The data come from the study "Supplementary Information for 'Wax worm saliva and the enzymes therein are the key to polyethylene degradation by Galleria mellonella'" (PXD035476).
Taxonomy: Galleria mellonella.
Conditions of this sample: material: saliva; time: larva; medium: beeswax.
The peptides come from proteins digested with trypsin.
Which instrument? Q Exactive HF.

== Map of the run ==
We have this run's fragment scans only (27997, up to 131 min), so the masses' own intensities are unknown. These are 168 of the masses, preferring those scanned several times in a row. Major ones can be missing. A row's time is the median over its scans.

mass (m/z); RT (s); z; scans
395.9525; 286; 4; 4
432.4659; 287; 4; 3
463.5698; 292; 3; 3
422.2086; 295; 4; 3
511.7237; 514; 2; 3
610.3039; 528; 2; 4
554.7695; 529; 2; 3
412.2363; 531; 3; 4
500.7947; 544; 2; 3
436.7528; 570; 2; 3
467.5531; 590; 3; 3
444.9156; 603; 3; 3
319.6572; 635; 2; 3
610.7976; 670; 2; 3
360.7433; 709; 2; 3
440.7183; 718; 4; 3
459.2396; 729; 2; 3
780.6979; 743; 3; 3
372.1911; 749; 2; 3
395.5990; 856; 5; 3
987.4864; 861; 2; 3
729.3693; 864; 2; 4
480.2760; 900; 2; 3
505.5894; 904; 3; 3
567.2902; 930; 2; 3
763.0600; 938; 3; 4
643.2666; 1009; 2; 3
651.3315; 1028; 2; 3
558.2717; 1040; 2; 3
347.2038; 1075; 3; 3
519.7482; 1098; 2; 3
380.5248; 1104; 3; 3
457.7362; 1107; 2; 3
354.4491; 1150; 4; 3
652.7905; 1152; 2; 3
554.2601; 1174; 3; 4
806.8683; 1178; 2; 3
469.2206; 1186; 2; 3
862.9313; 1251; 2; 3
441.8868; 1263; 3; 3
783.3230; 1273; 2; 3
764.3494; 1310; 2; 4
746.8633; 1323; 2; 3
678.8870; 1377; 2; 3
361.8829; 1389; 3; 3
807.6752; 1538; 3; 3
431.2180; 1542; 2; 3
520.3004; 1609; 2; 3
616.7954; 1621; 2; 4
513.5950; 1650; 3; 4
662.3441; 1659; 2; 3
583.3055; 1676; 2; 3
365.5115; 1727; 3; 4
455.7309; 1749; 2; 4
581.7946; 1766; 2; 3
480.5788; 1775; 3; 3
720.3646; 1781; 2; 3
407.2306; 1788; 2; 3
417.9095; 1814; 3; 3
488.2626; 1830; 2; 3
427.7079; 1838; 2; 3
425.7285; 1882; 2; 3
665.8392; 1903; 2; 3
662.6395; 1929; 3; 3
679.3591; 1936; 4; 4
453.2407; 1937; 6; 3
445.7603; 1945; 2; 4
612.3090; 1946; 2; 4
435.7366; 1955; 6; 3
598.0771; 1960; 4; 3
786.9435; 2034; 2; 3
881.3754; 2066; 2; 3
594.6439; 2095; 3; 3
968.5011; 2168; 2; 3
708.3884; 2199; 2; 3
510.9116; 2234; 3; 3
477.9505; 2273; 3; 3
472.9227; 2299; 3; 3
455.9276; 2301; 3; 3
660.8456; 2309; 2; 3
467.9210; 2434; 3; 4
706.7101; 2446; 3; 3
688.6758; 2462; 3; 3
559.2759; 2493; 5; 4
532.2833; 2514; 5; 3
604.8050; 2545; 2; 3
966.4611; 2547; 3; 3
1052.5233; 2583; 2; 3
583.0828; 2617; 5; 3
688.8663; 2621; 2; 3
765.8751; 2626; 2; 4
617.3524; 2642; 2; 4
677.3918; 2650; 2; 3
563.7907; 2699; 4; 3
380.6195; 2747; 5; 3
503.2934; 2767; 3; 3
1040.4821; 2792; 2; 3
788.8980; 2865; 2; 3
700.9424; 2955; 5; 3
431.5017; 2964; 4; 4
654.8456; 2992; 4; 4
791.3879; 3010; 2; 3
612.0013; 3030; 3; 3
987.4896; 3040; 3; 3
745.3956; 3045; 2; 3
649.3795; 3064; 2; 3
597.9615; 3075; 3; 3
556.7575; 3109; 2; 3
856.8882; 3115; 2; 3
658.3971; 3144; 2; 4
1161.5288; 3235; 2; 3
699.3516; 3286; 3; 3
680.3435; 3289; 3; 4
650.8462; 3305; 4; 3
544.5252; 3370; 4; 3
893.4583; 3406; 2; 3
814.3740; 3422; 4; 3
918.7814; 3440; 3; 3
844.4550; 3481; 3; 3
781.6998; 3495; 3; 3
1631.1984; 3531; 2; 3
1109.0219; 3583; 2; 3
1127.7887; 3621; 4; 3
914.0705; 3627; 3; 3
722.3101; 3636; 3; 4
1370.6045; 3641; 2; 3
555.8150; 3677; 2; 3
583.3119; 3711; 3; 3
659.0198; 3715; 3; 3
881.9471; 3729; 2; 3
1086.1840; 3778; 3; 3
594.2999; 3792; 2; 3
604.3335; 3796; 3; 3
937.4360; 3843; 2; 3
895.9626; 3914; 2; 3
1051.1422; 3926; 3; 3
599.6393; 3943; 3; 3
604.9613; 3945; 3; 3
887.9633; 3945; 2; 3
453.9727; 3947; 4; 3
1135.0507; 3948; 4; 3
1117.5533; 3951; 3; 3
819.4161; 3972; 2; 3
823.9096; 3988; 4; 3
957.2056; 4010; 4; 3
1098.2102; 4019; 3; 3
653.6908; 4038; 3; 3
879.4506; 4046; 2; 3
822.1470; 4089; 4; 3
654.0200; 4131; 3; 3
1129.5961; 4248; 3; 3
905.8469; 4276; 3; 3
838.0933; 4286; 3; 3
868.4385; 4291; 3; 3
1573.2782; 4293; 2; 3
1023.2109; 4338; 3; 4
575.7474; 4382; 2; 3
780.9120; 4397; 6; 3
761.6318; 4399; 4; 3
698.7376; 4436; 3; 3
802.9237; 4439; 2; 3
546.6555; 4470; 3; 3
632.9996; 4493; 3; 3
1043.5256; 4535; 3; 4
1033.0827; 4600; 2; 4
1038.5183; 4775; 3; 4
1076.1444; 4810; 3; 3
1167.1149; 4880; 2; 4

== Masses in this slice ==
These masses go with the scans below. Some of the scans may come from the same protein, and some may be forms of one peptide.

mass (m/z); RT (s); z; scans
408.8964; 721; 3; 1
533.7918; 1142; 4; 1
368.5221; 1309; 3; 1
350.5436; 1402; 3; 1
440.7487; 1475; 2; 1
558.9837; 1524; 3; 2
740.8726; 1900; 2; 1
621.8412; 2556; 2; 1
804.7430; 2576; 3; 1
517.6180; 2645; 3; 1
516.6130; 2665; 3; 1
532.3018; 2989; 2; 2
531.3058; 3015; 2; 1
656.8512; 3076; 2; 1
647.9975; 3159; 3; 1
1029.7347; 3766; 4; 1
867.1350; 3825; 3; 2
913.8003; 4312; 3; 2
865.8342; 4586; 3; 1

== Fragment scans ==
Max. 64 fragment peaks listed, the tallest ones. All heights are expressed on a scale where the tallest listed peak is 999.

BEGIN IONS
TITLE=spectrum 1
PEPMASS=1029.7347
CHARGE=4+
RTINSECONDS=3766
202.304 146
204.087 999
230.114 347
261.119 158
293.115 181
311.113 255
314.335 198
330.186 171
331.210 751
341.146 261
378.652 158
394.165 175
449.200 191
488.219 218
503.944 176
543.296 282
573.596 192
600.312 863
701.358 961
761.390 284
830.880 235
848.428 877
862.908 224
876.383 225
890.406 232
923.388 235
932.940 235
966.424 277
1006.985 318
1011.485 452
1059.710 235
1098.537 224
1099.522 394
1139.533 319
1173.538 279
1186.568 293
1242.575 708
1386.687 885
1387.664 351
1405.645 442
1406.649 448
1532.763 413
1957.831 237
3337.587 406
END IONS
Interpreted peaks:
mz,ion
331.21,y(3)
543.30,y(5)
600.31,y(6)
701.36,y(7)
848.43,y(8)
1011.49,y(9)
1098.54,y(10)
1242.58,y(12)
1405.65,y(13)
1139.53,y(32)^3+
449.20,b(4)
890.41,b(8)-18
341.15,internal PNE
394.17,internal YET
488.22,internal FPNE
1406.65,y(13) isotope
Call: VGYETFPNEFTSADGKPAHNDLGLFYGSSYFTGPDGVR selected as M+3
Estimated probability: 80%
Not ruled out: something unlisted [20%]
Protein: Beta-ureidopropionase (Upb, A0A3G1T199), if the peptide is right

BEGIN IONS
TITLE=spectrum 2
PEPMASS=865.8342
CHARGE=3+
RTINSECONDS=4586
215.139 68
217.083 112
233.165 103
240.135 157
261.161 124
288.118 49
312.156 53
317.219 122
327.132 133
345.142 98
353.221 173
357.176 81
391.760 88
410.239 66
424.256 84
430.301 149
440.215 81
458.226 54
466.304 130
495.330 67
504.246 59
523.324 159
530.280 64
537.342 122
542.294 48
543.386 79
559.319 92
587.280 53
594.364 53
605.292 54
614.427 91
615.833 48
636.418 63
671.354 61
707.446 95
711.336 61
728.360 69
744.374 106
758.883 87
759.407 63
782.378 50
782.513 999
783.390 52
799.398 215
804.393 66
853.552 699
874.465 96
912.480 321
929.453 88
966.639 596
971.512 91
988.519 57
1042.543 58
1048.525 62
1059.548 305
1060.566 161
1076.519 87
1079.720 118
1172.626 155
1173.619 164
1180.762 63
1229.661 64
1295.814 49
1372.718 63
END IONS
Interpreted peaks:
mz,ion
317.22,y(3)
430.30,y(4)
543.39,y(5)
614.43,y(6)
782.51,y(8)
391.76,y(8)^2+
853.55,y(9)
966.64,y(10)
1079.72,y(11)
1180.76,y(12)
1295.81,y(13)
542.29,b(5)
799.40,b(7)
912.48,b(8)
1059.55,b(9)
530.28,b(9)^2+
1172.63,b(10)
1229.66,b(11)
758.88,b(14)^2+
410.24,b(4)-17
782.38,b(7)-17
215.14,internal TL
217.08,internal DT
233.17,internal IF-28
240.14,internal APA
261.16,internal IF
288.12,internal ADT
345.14,internal GADT
353.22,internal LAPA
357.18,internal LGAD
466.30,internal PAALL
523.32,internal PAALLG
Call: ALNKDQEIFLGADTLLAPAALLGIK
Estimated probability: 99%
Not ruled out: none found
Protein: N-acetylneuraminate lyase (LOC113511988, A0A6J1WKU4)

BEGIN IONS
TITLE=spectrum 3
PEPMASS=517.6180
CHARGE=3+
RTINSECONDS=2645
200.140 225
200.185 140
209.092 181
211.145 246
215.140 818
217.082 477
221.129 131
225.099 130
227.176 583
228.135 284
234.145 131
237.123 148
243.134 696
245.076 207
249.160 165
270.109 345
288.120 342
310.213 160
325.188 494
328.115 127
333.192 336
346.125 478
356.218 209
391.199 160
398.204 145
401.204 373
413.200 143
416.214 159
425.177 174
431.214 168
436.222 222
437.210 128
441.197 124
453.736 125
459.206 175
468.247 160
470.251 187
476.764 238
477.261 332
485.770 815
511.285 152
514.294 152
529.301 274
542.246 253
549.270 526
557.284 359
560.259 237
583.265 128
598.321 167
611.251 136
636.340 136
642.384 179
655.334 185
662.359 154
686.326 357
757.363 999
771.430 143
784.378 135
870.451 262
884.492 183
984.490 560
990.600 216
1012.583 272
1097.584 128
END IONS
Interpreted peaks:
mz,ion
333.19,y(2)
470.25,y(3)
557.28,y(4)
686.33,y(5)
757.36,y(6)
870.45,y(7)
984.49,y(8)
1097.58,y(9)
227.18,b(2)
356.22,b(3)
511.29,precursor-18^3+
270.11,internal AES-18
288.12,internal AES
325.19,internal PIN
401.20,internal IAES
425.18,internal AESH
Call: LLEPINIAESHWK selected as M+1
Estimated probability: 90%
Not ruled out: none found

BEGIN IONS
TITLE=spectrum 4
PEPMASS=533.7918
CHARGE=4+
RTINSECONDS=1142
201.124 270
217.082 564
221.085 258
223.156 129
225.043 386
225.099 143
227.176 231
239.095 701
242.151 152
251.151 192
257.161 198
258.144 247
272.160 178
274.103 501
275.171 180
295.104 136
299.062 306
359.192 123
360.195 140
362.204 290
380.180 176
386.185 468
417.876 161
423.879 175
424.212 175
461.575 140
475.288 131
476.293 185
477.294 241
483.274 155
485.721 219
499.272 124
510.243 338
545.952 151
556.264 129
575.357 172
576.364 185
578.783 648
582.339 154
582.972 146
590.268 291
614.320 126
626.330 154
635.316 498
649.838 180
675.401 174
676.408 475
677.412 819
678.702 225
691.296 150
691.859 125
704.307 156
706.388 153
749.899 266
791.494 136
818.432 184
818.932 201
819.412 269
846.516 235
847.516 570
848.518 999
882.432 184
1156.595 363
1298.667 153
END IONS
Interpreted peaks:
mz,ion
275.17,y(2)
1156.60,y(10)
614.32,y(11)^2+
1298.67,y(12)
649.84,y(12)^2+
706.39,y(13)^2+
749.90,y(14)^2+
818.43,y(15)^2+
545.95,y(15)^3+
626.33,y(17)^3+
257.16,y(2)-18
258.14,y(2)-17
818.93,y(15)^2+ isotope
Call: VGVIQHSIAAPTDRPVSEQK
Estimated probability: 90%
Not ruled out: none found
Protein: Beta-ureidopropionase (Upb, A0A3G1T199)

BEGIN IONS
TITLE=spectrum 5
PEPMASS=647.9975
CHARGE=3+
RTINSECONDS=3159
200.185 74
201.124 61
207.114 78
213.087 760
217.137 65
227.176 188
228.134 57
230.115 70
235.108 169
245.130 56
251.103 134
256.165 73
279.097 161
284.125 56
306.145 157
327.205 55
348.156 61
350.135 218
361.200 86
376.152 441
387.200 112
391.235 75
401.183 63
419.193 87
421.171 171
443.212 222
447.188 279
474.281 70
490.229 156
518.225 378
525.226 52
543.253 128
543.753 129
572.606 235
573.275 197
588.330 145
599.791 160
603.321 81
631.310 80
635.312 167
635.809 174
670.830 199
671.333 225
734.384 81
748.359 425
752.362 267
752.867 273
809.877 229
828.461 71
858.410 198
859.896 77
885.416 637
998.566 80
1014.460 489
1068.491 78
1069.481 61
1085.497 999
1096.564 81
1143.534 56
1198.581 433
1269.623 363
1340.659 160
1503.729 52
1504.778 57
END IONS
Interpreted peaks:
mz,ion
361.20,y(2)
474.28,y(3)
588.33,y(4)
748.36,y(5)
885.42,y(6)
443.21,y(6)^2+
1014.46,y(7)
1085.50,y(8)
543.25,y(8)^2+
1198.58,y(9)
599.79,y(9)^2+
1269.62,y(10)
635.31,y(10)^2+
1340.66,y(11)
670.83,y(11)^2+
1503.73,y(12)
752.36,y(12)^2+
809.88,y(13)^2+
858.41,y(14)^2+
572.61,y(14)^3+
227.18,b(2)
207.11,internal YA-28
213.09,internal PD
228.13,internal NL
235.11,internal YA
251.10,internal DY-28
256.17,internal AAI
279.10,internal DY
306.15,internal YAA
327.21,internal AAIA
350.14,internal DYA
376.15,internal PDY
421.17,internal DYAA
447.19,internal PDYA
518.23,internal PDYAA
525.23,internal HC[+57.0215]NL
631.31,internal PDYAAI
543.75,y(8)^2+ isotope
635.81,y(10)^2+ isotope
671.33,y(11)^2+ isotope
752.87,y(12)^2+ isotope
Call: ILPDYAAIAEHC[+57.0215]NLWR
Estimated probability: 99%
Not ruled out: none found
Protein: Alpha-galactosidase (LOC113521660, A0A6J1X186)

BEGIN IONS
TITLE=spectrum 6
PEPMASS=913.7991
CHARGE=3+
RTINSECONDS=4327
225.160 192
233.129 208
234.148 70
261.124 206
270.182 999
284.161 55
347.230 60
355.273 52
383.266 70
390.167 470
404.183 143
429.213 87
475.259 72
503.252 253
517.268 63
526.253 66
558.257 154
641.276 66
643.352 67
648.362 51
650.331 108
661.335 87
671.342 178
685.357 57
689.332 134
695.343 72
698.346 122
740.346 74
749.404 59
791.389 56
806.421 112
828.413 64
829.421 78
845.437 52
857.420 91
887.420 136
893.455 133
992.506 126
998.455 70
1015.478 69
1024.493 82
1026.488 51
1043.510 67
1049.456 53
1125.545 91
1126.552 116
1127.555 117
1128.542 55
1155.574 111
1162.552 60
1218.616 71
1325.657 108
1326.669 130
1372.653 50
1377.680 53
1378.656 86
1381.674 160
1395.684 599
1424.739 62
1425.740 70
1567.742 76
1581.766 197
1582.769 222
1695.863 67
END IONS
Interpreted peaks: -
Call: not identified

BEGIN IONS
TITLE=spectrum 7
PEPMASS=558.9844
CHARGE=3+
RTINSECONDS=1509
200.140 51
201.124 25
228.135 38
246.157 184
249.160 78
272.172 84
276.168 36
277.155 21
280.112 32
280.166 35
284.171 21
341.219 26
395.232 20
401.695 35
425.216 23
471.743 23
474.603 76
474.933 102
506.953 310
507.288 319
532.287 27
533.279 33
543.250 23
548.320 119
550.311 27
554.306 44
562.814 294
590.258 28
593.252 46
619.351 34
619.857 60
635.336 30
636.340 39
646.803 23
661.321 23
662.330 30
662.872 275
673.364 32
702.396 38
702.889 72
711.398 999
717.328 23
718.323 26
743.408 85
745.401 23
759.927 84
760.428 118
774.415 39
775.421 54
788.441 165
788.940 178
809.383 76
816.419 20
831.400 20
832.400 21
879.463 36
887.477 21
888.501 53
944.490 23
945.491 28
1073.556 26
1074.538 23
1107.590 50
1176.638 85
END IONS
Interpreted peaks:
mz,ion
246.16,y(2)
743.41,y(7)
562.81,y(10)^2+
619.35,y(11)^2+
662.87,y(12)^2+
711.40,y(13)^2+
474.60,y(13)^3+
759.93,y(14)^2+
506.95,y(14)^3+
788.44,y(15)^2+
1107.59,y(10)-17
554.31,y(10)-17^2+
702.40,y(13)-18^2+
702.89,y(13)-17^2+
201.12,internal SL
395.23,internal PPSL
474.93,y(13)^3+ isotope
507.29,y(14)^3+ isotope
760.43,y(14)^2+ isotope
788.94,y(15)^2+ isotope
Call: VGPPSLPQRPISAEAR
Estimated probability: 99%
Not ruled out: none found
Protein: N-acetylneuraminate lyase (LOC113511988, A0A6J1WKU4)

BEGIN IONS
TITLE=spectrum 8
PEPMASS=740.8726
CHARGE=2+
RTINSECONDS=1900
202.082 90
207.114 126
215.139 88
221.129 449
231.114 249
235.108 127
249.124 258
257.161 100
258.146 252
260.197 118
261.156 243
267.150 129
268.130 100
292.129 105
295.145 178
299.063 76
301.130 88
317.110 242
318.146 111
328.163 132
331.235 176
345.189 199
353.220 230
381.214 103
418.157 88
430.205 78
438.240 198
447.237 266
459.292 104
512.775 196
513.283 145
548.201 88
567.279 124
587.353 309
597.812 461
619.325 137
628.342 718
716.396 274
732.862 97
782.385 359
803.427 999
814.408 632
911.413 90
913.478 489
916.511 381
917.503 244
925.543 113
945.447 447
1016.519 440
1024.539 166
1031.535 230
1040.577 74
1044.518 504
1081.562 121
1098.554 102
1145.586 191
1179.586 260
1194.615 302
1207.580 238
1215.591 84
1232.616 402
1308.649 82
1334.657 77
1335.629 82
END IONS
Interpreted peaks:
mz,ion
260.20,y(2)
331.24,y(3)
459.29,y(4)
587.35,y(6)
716.40,y(7)
803.43,y(8)
916.51,y(9)
1031.54,y(10)
1145.59,y(11)
1232.62,y(12)
249.12,b(2)
1215.59,y(12)-17
231.11,b(2)-18
318.15,b(3)-18
548.20,b(5)-17
221.13,a(2)
317.11,internal SND
328.16,internal GAQA
418.16,internal TSND
Call: FTSNDLSEGAQALK
Estimated probability: 99%
Not ruled out: none found
Protein: N-acetylneuraminate lyase (LOC113511988, A0A6J1WKU4)
Probably co-isolated: RGEIYYYVYQK (2+, m/z 741.37): b(5) 619.33, b(6) 782.39, b(7) 945.45, b(8) 1044.52, b(9) 1207.58

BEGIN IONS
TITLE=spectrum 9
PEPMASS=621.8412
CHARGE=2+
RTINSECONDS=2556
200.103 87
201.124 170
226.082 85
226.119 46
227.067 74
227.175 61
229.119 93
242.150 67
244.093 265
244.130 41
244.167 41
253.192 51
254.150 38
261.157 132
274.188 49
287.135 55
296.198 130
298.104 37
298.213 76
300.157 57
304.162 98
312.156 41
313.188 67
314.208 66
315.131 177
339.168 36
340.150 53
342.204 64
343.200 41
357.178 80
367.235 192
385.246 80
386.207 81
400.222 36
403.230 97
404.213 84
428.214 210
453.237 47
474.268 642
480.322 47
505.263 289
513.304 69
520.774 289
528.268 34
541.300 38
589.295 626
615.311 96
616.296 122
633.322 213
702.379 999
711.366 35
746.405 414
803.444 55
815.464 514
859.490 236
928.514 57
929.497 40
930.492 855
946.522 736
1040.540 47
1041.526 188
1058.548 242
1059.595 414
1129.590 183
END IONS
Interpreted peaks:
mz,ion
304.16,y(2)
403.23,y(3)
474.27,y(4)
589.30,y(5)
702.38,y(6)
815.46,y(7)
930.49,y(8)
1058.55,y(9)
1129.59,y(10)
313.19,b(3)
428.21,b(4)
541.30,b(5)
287.14,y(2)-17
386.21,y(3)-17
1040.54,y(9)-18
1041.53,y(9)-17
520.77,y(9)-18^2+
400.22,a(4)
513.30,a(5)
200.10,internal AQ
201.12,internal DI-28
227.18,internal IL
229.12,internal DI
244.09,internal QD
300.16,internal LDA
315.13,internal AQD
342.20,internal DIL
357.18,internal QDI
Call: LAQDILDAVER
Estimated probability: 99%
Not ruled out: none found
Protein: N-acetylneuraminate lyase (LOC113511988, A0A6J1WKU4)

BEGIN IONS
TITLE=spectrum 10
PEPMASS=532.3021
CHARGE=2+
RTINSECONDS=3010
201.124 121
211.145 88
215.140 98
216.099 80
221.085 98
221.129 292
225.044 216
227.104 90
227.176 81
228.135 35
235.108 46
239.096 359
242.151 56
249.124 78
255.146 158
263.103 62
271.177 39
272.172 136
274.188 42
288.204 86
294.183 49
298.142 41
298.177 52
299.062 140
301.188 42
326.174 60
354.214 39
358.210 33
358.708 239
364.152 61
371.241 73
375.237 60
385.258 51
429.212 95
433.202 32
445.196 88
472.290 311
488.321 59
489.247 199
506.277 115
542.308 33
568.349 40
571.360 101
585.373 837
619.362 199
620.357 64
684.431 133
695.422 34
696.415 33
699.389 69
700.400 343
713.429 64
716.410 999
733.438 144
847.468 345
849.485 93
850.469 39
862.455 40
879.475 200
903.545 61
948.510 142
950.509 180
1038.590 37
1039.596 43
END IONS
Interpreted peaks:
mz,ion
272.17,y(2)
385.26,y(3)
472.29,y(4)
585.37,y(5)
700.40,y(6)
847.47,y(7)
948.51,y(8)
215.14,b(2)
255.15,y(2)-17
228.14,y(4)-17^2+
568.35,y(5)-17
298.18,internal SLP
364.15,internal TFD
Call: LTFDISLPR selected as M+2
Estimated probability: 90%
Not ruled out: none found
Protein: Uncharacterized protein LOC113522598 (LOC113522598, A0A6J1X8V1)

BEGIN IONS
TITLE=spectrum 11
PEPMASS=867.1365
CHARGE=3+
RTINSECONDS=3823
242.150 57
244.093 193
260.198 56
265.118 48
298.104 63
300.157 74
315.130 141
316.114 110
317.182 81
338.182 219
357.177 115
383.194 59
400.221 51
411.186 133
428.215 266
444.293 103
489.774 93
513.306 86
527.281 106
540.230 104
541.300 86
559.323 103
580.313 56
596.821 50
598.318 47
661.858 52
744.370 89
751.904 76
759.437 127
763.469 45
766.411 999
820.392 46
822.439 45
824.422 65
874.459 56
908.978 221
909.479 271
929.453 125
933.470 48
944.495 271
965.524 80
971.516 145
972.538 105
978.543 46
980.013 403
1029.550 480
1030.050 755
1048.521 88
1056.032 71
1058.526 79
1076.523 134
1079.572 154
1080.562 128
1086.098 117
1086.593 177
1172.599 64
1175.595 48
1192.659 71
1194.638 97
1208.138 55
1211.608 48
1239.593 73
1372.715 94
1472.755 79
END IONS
Interpreted peaks:
mz,ion
338.18,y(2)
580.31,y(4)
822.44,y(6)
978.54,y(7)
489.77,y(7)^2+
596.82,y(9)^2+
766.41,y(12)^2+
908.98,y(15)^2+
944.50,y(16)^2+
980.01,y(17)^2+
1029.55,y(18)^2+
1086.10,y(19)^2+
300.16,b(3)
428.22,b(4)
541.30,b(5)
411.19,b(4)-17
400.22,a(4)
513.31,a(5)
242.15,internal QI
244.09,internal DQ
315.13,internal ADQ
357.18,internal DQI
383.19,internal GLDP
909.48,y(15)^2+ isotope
1030.05,y(18)^2+ isotope
1086.59,y(19)^2+ isotope
Call: IADQIVAAGLDPLEVDRLELEYR selected as M+1
Estimated probability: 99%
Not ruled out: none found
Protein: Uncharacterized protein LOC113522598 (LOC113522598, A0A6J1X8V1)

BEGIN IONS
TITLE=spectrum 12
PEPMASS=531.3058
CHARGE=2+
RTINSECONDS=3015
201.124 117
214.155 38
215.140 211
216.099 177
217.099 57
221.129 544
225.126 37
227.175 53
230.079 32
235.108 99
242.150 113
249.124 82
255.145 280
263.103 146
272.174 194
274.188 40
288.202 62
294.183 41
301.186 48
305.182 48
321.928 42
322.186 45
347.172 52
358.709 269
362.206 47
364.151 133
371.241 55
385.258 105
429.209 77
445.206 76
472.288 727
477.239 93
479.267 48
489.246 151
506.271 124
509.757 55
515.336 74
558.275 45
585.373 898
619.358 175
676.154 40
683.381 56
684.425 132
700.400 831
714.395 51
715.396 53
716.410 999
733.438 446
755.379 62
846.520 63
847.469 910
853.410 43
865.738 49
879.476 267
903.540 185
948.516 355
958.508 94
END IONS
Interpreted peaks:
mz,ion
272.17,y(2)
385.26,y(3)
472.29,y(4)
585.37,y(5)
700.40,y(6)
847.47,y(7)
948.52,y(8)
215.14,b(2)
362.21,b(3)
477.24,b(4)
255.15,y(2)-17
683.38,y(6)-17
201.12,internal IS
221.13,internal TF-28
235.11,internal FD-28
249.12,internal TF
263.10,internal FD
364.15,internal TFD
Call: LTFDISLPR
Estimated probability: 99%
Not ruled out: none found
Protein: Uncharacterized protein LOC113522598 (LOC113522598, A0A6J1X8V1)

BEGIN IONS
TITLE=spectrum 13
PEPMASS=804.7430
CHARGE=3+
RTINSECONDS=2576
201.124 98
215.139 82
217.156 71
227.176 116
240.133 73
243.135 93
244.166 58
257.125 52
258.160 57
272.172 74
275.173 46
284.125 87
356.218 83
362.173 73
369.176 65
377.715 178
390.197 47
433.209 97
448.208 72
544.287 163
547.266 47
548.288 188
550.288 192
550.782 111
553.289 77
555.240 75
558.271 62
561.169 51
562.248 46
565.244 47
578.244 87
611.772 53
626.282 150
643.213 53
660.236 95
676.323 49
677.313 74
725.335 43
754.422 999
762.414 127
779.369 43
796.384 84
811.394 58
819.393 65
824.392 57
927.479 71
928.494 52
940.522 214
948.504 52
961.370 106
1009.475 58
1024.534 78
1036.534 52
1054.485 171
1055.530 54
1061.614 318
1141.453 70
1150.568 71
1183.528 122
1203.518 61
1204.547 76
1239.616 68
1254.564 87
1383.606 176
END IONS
Interpreted peaks:
mz,ion
272.17,y(2)
544.29,y(5)
754.42,y(7)
377.72,y(7)^2+
940.52,y(9)
796.38,b(9)
240.13,internal PAA
362.17,internal PTY
369.18,internal PAAE
433.21,internal APTY
555.24,internal PAAEGE
578.24,internal PTYTD
677.31,internal PTYTDV
Call: AVPAAEGEAPTYTDVSVPLGSQPR
Estimated probability: 90%
Not ruled out: none found
Protein: Actin-interacting protein 1 (LOC113522274, A0ABM3MYG7)

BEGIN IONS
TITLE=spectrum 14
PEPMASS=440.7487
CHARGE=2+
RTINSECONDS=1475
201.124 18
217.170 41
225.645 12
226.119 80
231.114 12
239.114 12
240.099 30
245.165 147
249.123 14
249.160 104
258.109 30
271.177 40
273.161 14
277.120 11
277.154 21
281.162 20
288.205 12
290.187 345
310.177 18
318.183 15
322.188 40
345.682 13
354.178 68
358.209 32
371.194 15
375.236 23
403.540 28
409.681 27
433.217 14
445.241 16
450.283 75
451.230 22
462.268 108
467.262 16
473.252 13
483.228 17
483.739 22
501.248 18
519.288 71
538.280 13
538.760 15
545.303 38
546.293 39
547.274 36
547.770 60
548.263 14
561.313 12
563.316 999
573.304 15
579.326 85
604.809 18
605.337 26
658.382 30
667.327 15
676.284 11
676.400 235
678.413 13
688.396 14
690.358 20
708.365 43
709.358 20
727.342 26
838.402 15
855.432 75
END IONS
Interpreted peaks:
mz,ion
310.18,y(2)
538.28,y(4)
667.33,y(5)
Call: VLELDYK selected as M+1
Estimated probability: 45%
Not ruled out: something unlisted [55%]
Protein: Beta-ureidopropionase (Upb, A0A3G1T199), if the peptide is right

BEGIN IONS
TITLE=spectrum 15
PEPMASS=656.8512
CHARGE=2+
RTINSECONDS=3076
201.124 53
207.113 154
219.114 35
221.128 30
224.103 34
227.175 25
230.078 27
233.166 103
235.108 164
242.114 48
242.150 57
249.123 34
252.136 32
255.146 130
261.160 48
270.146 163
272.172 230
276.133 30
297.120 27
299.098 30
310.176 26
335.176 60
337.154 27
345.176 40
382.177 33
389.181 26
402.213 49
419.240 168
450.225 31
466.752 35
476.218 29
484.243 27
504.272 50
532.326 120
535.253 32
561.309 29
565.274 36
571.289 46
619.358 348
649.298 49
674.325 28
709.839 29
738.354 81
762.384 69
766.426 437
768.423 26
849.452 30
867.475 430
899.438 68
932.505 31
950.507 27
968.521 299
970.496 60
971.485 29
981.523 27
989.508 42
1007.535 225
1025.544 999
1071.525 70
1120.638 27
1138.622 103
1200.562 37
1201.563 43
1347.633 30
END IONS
Interpreted peaks:
mz,ion
272.17,y(2)
419.24,y(3)
532.33,y(4)
619.36,y(5)
766.43,y(6)
867.48,y(7)
968.52,y(8)
1025.54,y(9)
1138.62,y(10)
345.18,b(4)
255.15,y(2)-17
402.21,y(3)-17
950.51,y(8)-18
1007.54,y(9)-18
504.27,y(9)-18^2+
561.31,y(10)-17^2+
270.15,b(3)-18
201.12,internal SI
221.13,internal TF-28
233.17,internal LF-28
249.12,internal TF
261.16,internal LF
Call: SSIGTTFSLFPR
Estimated probability: 99%
Not ruled out: none found
Protein: N-acetylneuraminate lyase (LOC113511988, A0A6J1WKU4)
Probably co-isolated: YAFLGAFETAHLNAEGMK (3+, m/z 657.32): b(2) 235.11, y(3) 335.18, b(3) 382.18, y(5) 535.25, y(6) 649.30, y(7) 762.38, y(8) 899.44, y(10) 1071.53, y(12) 1347.63

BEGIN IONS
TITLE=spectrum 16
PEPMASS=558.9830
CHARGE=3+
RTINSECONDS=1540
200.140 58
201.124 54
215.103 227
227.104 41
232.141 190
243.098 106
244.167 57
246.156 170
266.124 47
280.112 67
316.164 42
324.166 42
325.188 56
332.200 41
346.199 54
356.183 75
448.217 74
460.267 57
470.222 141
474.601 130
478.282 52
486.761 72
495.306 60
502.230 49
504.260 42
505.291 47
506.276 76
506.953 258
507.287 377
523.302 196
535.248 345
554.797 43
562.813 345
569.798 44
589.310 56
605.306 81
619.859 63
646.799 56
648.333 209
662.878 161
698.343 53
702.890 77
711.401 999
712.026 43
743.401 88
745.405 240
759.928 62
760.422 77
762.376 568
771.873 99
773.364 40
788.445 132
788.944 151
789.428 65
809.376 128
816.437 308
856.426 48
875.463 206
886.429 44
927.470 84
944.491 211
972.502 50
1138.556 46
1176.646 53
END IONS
The same precursor as scan 7. Recurring here: that scan's y(7), y(10)^2+, y(12)^2+, y(13)^2+, y(13)^3+, y(14)^2+, y(14)^3+ and y(15)^2+.
Interpreted peaks:
mz,ion
246.16,y(2)
743.40,y(7)
562.81,y(10)^2+
662.88,y(12)^2+
711.40,y(13)^2+
474.60,y(13)^3+
759.93,y(14)^2+
506.95,y(14)^3+
788.45,y(15)^2+
505.29,y(9)-18^2+
702.89,y(13)-17^2+
495.31,internal LPQR
507.29,y(14)^3+ isotope
788.94,y(15)^2+ isotope
Call: VGPPSLPQRPISAEAR
Estimated probability: 90%
Not ruled out: none found
Protein: N-acetylneuraminate lyase (LOC113511988, A0A6J1WKU4)

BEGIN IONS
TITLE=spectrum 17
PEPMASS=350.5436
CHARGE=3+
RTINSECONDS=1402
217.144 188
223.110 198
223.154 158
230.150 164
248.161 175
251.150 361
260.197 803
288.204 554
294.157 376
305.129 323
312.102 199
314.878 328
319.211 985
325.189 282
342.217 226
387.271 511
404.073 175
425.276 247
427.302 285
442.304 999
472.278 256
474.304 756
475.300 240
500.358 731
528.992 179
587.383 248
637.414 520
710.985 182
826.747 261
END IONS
Interpreted peaks: -
Call: not identified

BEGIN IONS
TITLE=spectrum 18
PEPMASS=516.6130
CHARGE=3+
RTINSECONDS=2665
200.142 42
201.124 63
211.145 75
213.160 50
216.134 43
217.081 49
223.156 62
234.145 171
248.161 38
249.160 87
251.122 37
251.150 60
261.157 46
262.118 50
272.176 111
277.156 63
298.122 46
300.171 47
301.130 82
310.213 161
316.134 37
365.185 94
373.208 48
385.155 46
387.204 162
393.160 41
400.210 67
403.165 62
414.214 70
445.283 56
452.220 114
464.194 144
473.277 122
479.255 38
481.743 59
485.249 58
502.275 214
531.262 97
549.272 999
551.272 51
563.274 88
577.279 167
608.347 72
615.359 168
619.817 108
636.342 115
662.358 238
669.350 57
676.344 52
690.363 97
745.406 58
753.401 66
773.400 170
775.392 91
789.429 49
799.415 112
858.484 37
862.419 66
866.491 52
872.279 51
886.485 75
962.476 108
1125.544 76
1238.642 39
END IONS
Interpreted peaks:
mz,ion
234.15,y(2)
365.19,y(3)
452.22,y(4)
549.27,y(5)
662.36,y(6)
799.42,y(7)
400.21,y(7)^2+
962.48,y(8)
481.74,y(8)^2+
1125.54,y(9)
563.27,y(9)^2+
619.82,y(10)^2+
669.35,y(11)^2+
211.15,b(2)
310.21,b(3)
886.49,b(7)
216.13,y(2)-18
531.26,y(5)-18
858.48,a(7)
213.16,internal VL
223.16,internal HI-28
249.16,internal LY-28
251.15,internal HI
277.16,internal LY
298.12,internal PSM-18
301.13,internal YH
316.13,internal PSM
403.17,internal PSMS
414.21,internal YHI
464.19,internal YYH
473.28,internal PVLY
577.28,internal LYYH
636.34,internal PVLYY
773.40,internal PVLYYH
Call: LPVLYYHIPSMSK
Estimated probability: 90%
Not ruled out: none found
Protein: N-acetylneuraminate lyase (LOC113511988, A0A6J1WKU4)

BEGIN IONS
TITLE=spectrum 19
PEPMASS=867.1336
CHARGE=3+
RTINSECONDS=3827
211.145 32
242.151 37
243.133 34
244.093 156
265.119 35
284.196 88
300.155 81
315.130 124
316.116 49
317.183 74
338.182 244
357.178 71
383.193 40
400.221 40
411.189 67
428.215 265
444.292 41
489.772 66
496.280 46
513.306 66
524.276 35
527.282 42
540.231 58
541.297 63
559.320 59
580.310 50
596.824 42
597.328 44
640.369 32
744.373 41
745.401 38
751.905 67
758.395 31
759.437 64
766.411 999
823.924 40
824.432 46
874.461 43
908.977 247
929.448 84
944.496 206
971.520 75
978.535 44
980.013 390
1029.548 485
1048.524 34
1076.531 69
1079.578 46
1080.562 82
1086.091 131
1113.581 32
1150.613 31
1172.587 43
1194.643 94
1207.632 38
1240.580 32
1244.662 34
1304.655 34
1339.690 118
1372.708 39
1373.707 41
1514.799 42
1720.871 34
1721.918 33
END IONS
Interpreted peaks:
mz,ion
338.18,y(2)
580.31,y(4)
978.54,y(7)
489.77,y(7)^2+
596.82,y(9)^2+
766.41,y(12)^2+
823.92,y(13)^2+
908.98,y(15)^2+
944.50,y(16)^2+
980.01,y(17)^2+
1029.55,y(18)^2+
1086.09,y(19)^2+
1207.63,y(21)^2+
300.16,b(3)
428.22,b(4)
541.30,b(5)
640.37,b(6)
1076.53,y(8)-17
1304.66,y(10)-17
1514.80,y(12)-17
411.19,b(4)-17
524.28,b(5)-17
400.22,a(4)
513.31,a(5)
211.15,internal PL
242.15,internal QI
243.13,internal LE
244.09,internal DQ
284.20,internal IVA
315.13,internal ADQ
357.18,internal DQI
383.19,internal GLDP
597.33,y(9)^2+ isotope
824.43,y(13)^2+ isotope
Call: IADQIVAAGLDPLEVDRLELEYR selected as M+1
Estimated probability: 99%
Not ruled out: none found
Protein: Uncharacterized protein LOC113522598 (LOC113522598, A0A6J1X8V1)

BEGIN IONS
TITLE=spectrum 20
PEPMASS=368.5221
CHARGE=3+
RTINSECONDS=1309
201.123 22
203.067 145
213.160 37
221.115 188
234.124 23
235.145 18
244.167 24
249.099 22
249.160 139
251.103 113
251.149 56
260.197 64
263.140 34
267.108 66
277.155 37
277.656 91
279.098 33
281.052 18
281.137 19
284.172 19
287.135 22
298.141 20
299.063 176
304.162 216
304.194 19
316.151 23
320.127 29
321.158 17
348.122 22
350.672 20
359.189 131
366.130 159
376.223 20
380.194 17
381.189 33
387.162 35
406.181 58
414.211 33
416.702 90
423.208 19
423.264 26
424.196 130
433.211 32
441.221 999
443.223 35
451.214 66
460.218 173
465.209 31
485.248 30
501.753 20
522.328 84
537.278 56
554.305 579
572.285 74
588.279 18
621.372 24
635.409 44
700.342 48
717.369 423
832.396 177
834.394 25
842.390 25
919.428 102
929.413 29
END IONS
Interpreted peaks:
mz,ion
304.16,y(2)
441.22,y(3)
221.12,y(3)^2+
554.31,y(4)
277.66,y(4)^2+
717.37,y(5)
359.19,y(5)^2+
832.40,y(6)
416.70,y(6)^2+
919.43,y(7)
460.22,y(7)^2+
287.14,y(2)-17
423.21,y(3)-18
424.20,y(3)-17
537.28,y(4)-17
700.34,y(5)-17
350.67,y(5)-17^2+
451.21,y(7)-18^2+
244.17,a(3)
201.12,internal LS
203.07,internal SD
249.10,internal HE-18
249.16,internal YI-28
251.10,internal DY-28
251.15,internal IH
267.11,internal HE
277.16,internal YI
279.10,internal DY
298.14,internal LSD-18
316.15,internal LSD
348.12,internal SDY-18
366.13,internal SDY
380.19,internal IHE
Call: ALSDYIHER
Estimated probability: 99%
Not ruled out: none found
Protein: Alpha-galactosidase (LOC113521660, A0A6J1X186)

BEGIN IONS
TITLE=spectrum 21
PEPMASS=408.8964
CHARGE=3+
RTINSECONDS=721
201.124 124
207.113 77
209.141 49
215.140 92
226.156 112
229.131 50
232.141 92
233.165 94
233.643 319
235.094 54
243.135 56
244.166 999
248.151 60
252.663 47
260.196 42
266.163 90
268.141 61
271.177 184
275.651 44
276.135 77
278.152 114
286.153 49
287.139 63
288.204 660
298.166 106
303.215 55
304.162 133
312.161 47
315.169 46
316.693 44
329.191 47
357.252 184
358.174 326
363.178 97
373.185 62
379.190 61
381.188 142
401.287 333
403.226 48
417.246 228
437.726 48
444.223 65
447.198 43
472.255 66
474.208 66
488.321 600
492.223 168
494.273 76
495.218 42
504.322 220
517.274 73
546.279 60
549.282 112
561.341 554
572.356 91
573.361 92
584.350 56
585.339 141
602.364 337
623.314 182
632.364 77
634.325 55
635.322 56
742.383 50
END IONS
Interpreted peaks:
mz,ion
288.20,y(2)
401.29,y(3)
488.32,y(4)
602.36,y(5)
266.16,b(2)
381.19,b(3)
494.27,b(4)
623.31,b(5)
312.16,b(5)^2+
271.18,y(2)-17
584.35,y(5)-18
585.34,y(5)-17
248.15,b(2)-18
363.18,b(3)-18
517.27,b(9)-17^2+
315.17,internal NSI
Call: HKDLENSILR
Estimated probability: 99%
Not ruled out: none found
Protein: Tetraspanin (LOC113517289, A0A6J1WR72)

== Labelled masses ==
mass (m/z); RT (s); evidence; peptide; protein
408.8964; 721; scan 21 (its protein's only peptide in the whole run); HKDLENSILR; Tetraspanin (A0A6J1WR72) (rests on one peptide)
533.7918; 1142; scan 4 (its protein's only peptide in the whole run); VGVIQHSIAAPTDRPVSEQK; Upb (rests on one peptide)
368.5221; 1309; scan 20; ALSDYIHER; Alpha-galactosidase (A0A6J1X186)
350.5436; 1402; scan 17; unknown; -
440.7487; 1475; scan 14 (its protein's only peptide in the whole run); VLELDYK selected as M+1 (only a guess); Upb, if the peptide is right (rests on one peptide)
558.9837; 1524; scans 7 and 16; VGPPSLPQRPISAEAR; N-acetylneuraminate lyase (A0A6J1WKU4)
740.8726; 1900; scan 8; FTSNDLSEGAQALK; N-acetylneuraminate lyase (A0A6J1WKU4)
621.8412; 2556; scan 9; LAQDILDAVER; N-acetylneuraminate lyase (A0A6J1WKU4)
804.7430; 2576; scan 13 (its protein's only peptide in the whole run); AVPAAEGEAPTYTDVSVPLGSQPR; Actin-interacting protein 1 (A0ABM3MYG7) (rests on one peptide)
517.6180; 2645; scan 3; LLEPINIAESHWK selected as M+1; -
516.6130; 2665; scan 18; LPVLYYHIPSMSK; N-acetylneuraminate lyase (A0A6J1WKU4)
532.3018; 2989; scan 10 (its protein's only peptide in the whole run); LTFDISLPR selected as M+2; Uncharacterized protein LOC113522598 (A0A6J1X8V1) (rests on one peptide)
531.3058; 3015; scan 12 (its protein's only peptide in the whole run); LTFDISLPR; Uncharacterized protein LOC113522598 (A0A6J1X8V1) (rests on one peptide)
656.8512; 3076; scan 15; SSIGTTFSLFPR; N-acetylneuraminate lyase (A0A6J1WKU4)
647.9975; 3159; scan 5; ILPDYAAIAEHC[+57.0215]NLWR; Alpha-galactosidase (A0A6J1X186)
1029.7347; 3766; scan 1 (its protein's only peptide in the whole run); VGYETFPNEFTSADGKPAHNDLGLFYGSSYFTGPDGVR selected as M+3 (uncertain); Upb, if the peptide is right (rests on one peptide)
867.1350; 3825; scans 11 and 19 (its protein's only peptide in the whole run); IADQIVAAGLDPLEVDRLELEYR selected as M+1; Uncharacterized protein LOC113522598 (A0A6J1X8V1) (rests on one peptide)
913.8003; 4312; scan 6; unknown; -
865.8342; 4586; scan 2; ALNKDQEIFLGADTLLAPAALLGIK; N-acetylneuraminate lyase (A0A6J1WKU4)

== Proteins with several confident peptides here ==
- Scans 2, 7, 8, 9, 15, 16 and 18: 6 peptides of N-acetylneuraminate lyase (LOC113511988, A0A6J1WKU4). These scans cover residues 135-147, 171-232 and 274-289 of its 303 residues.
- Scans 5 and 20: 2 peptides of Alpha-galactosidase (LOC113521660, A0A6J1X186). These scans cover residues 104-112 and 197-212 of its 408 residues.
- Scans 10, 11, 12 and 19: 2 peptides of Uncharacterized protein LOC113522598 (LOC113522598, A0A6J1X8V1). These scans cover residues 131-139 and 349-371 of its 532 residues.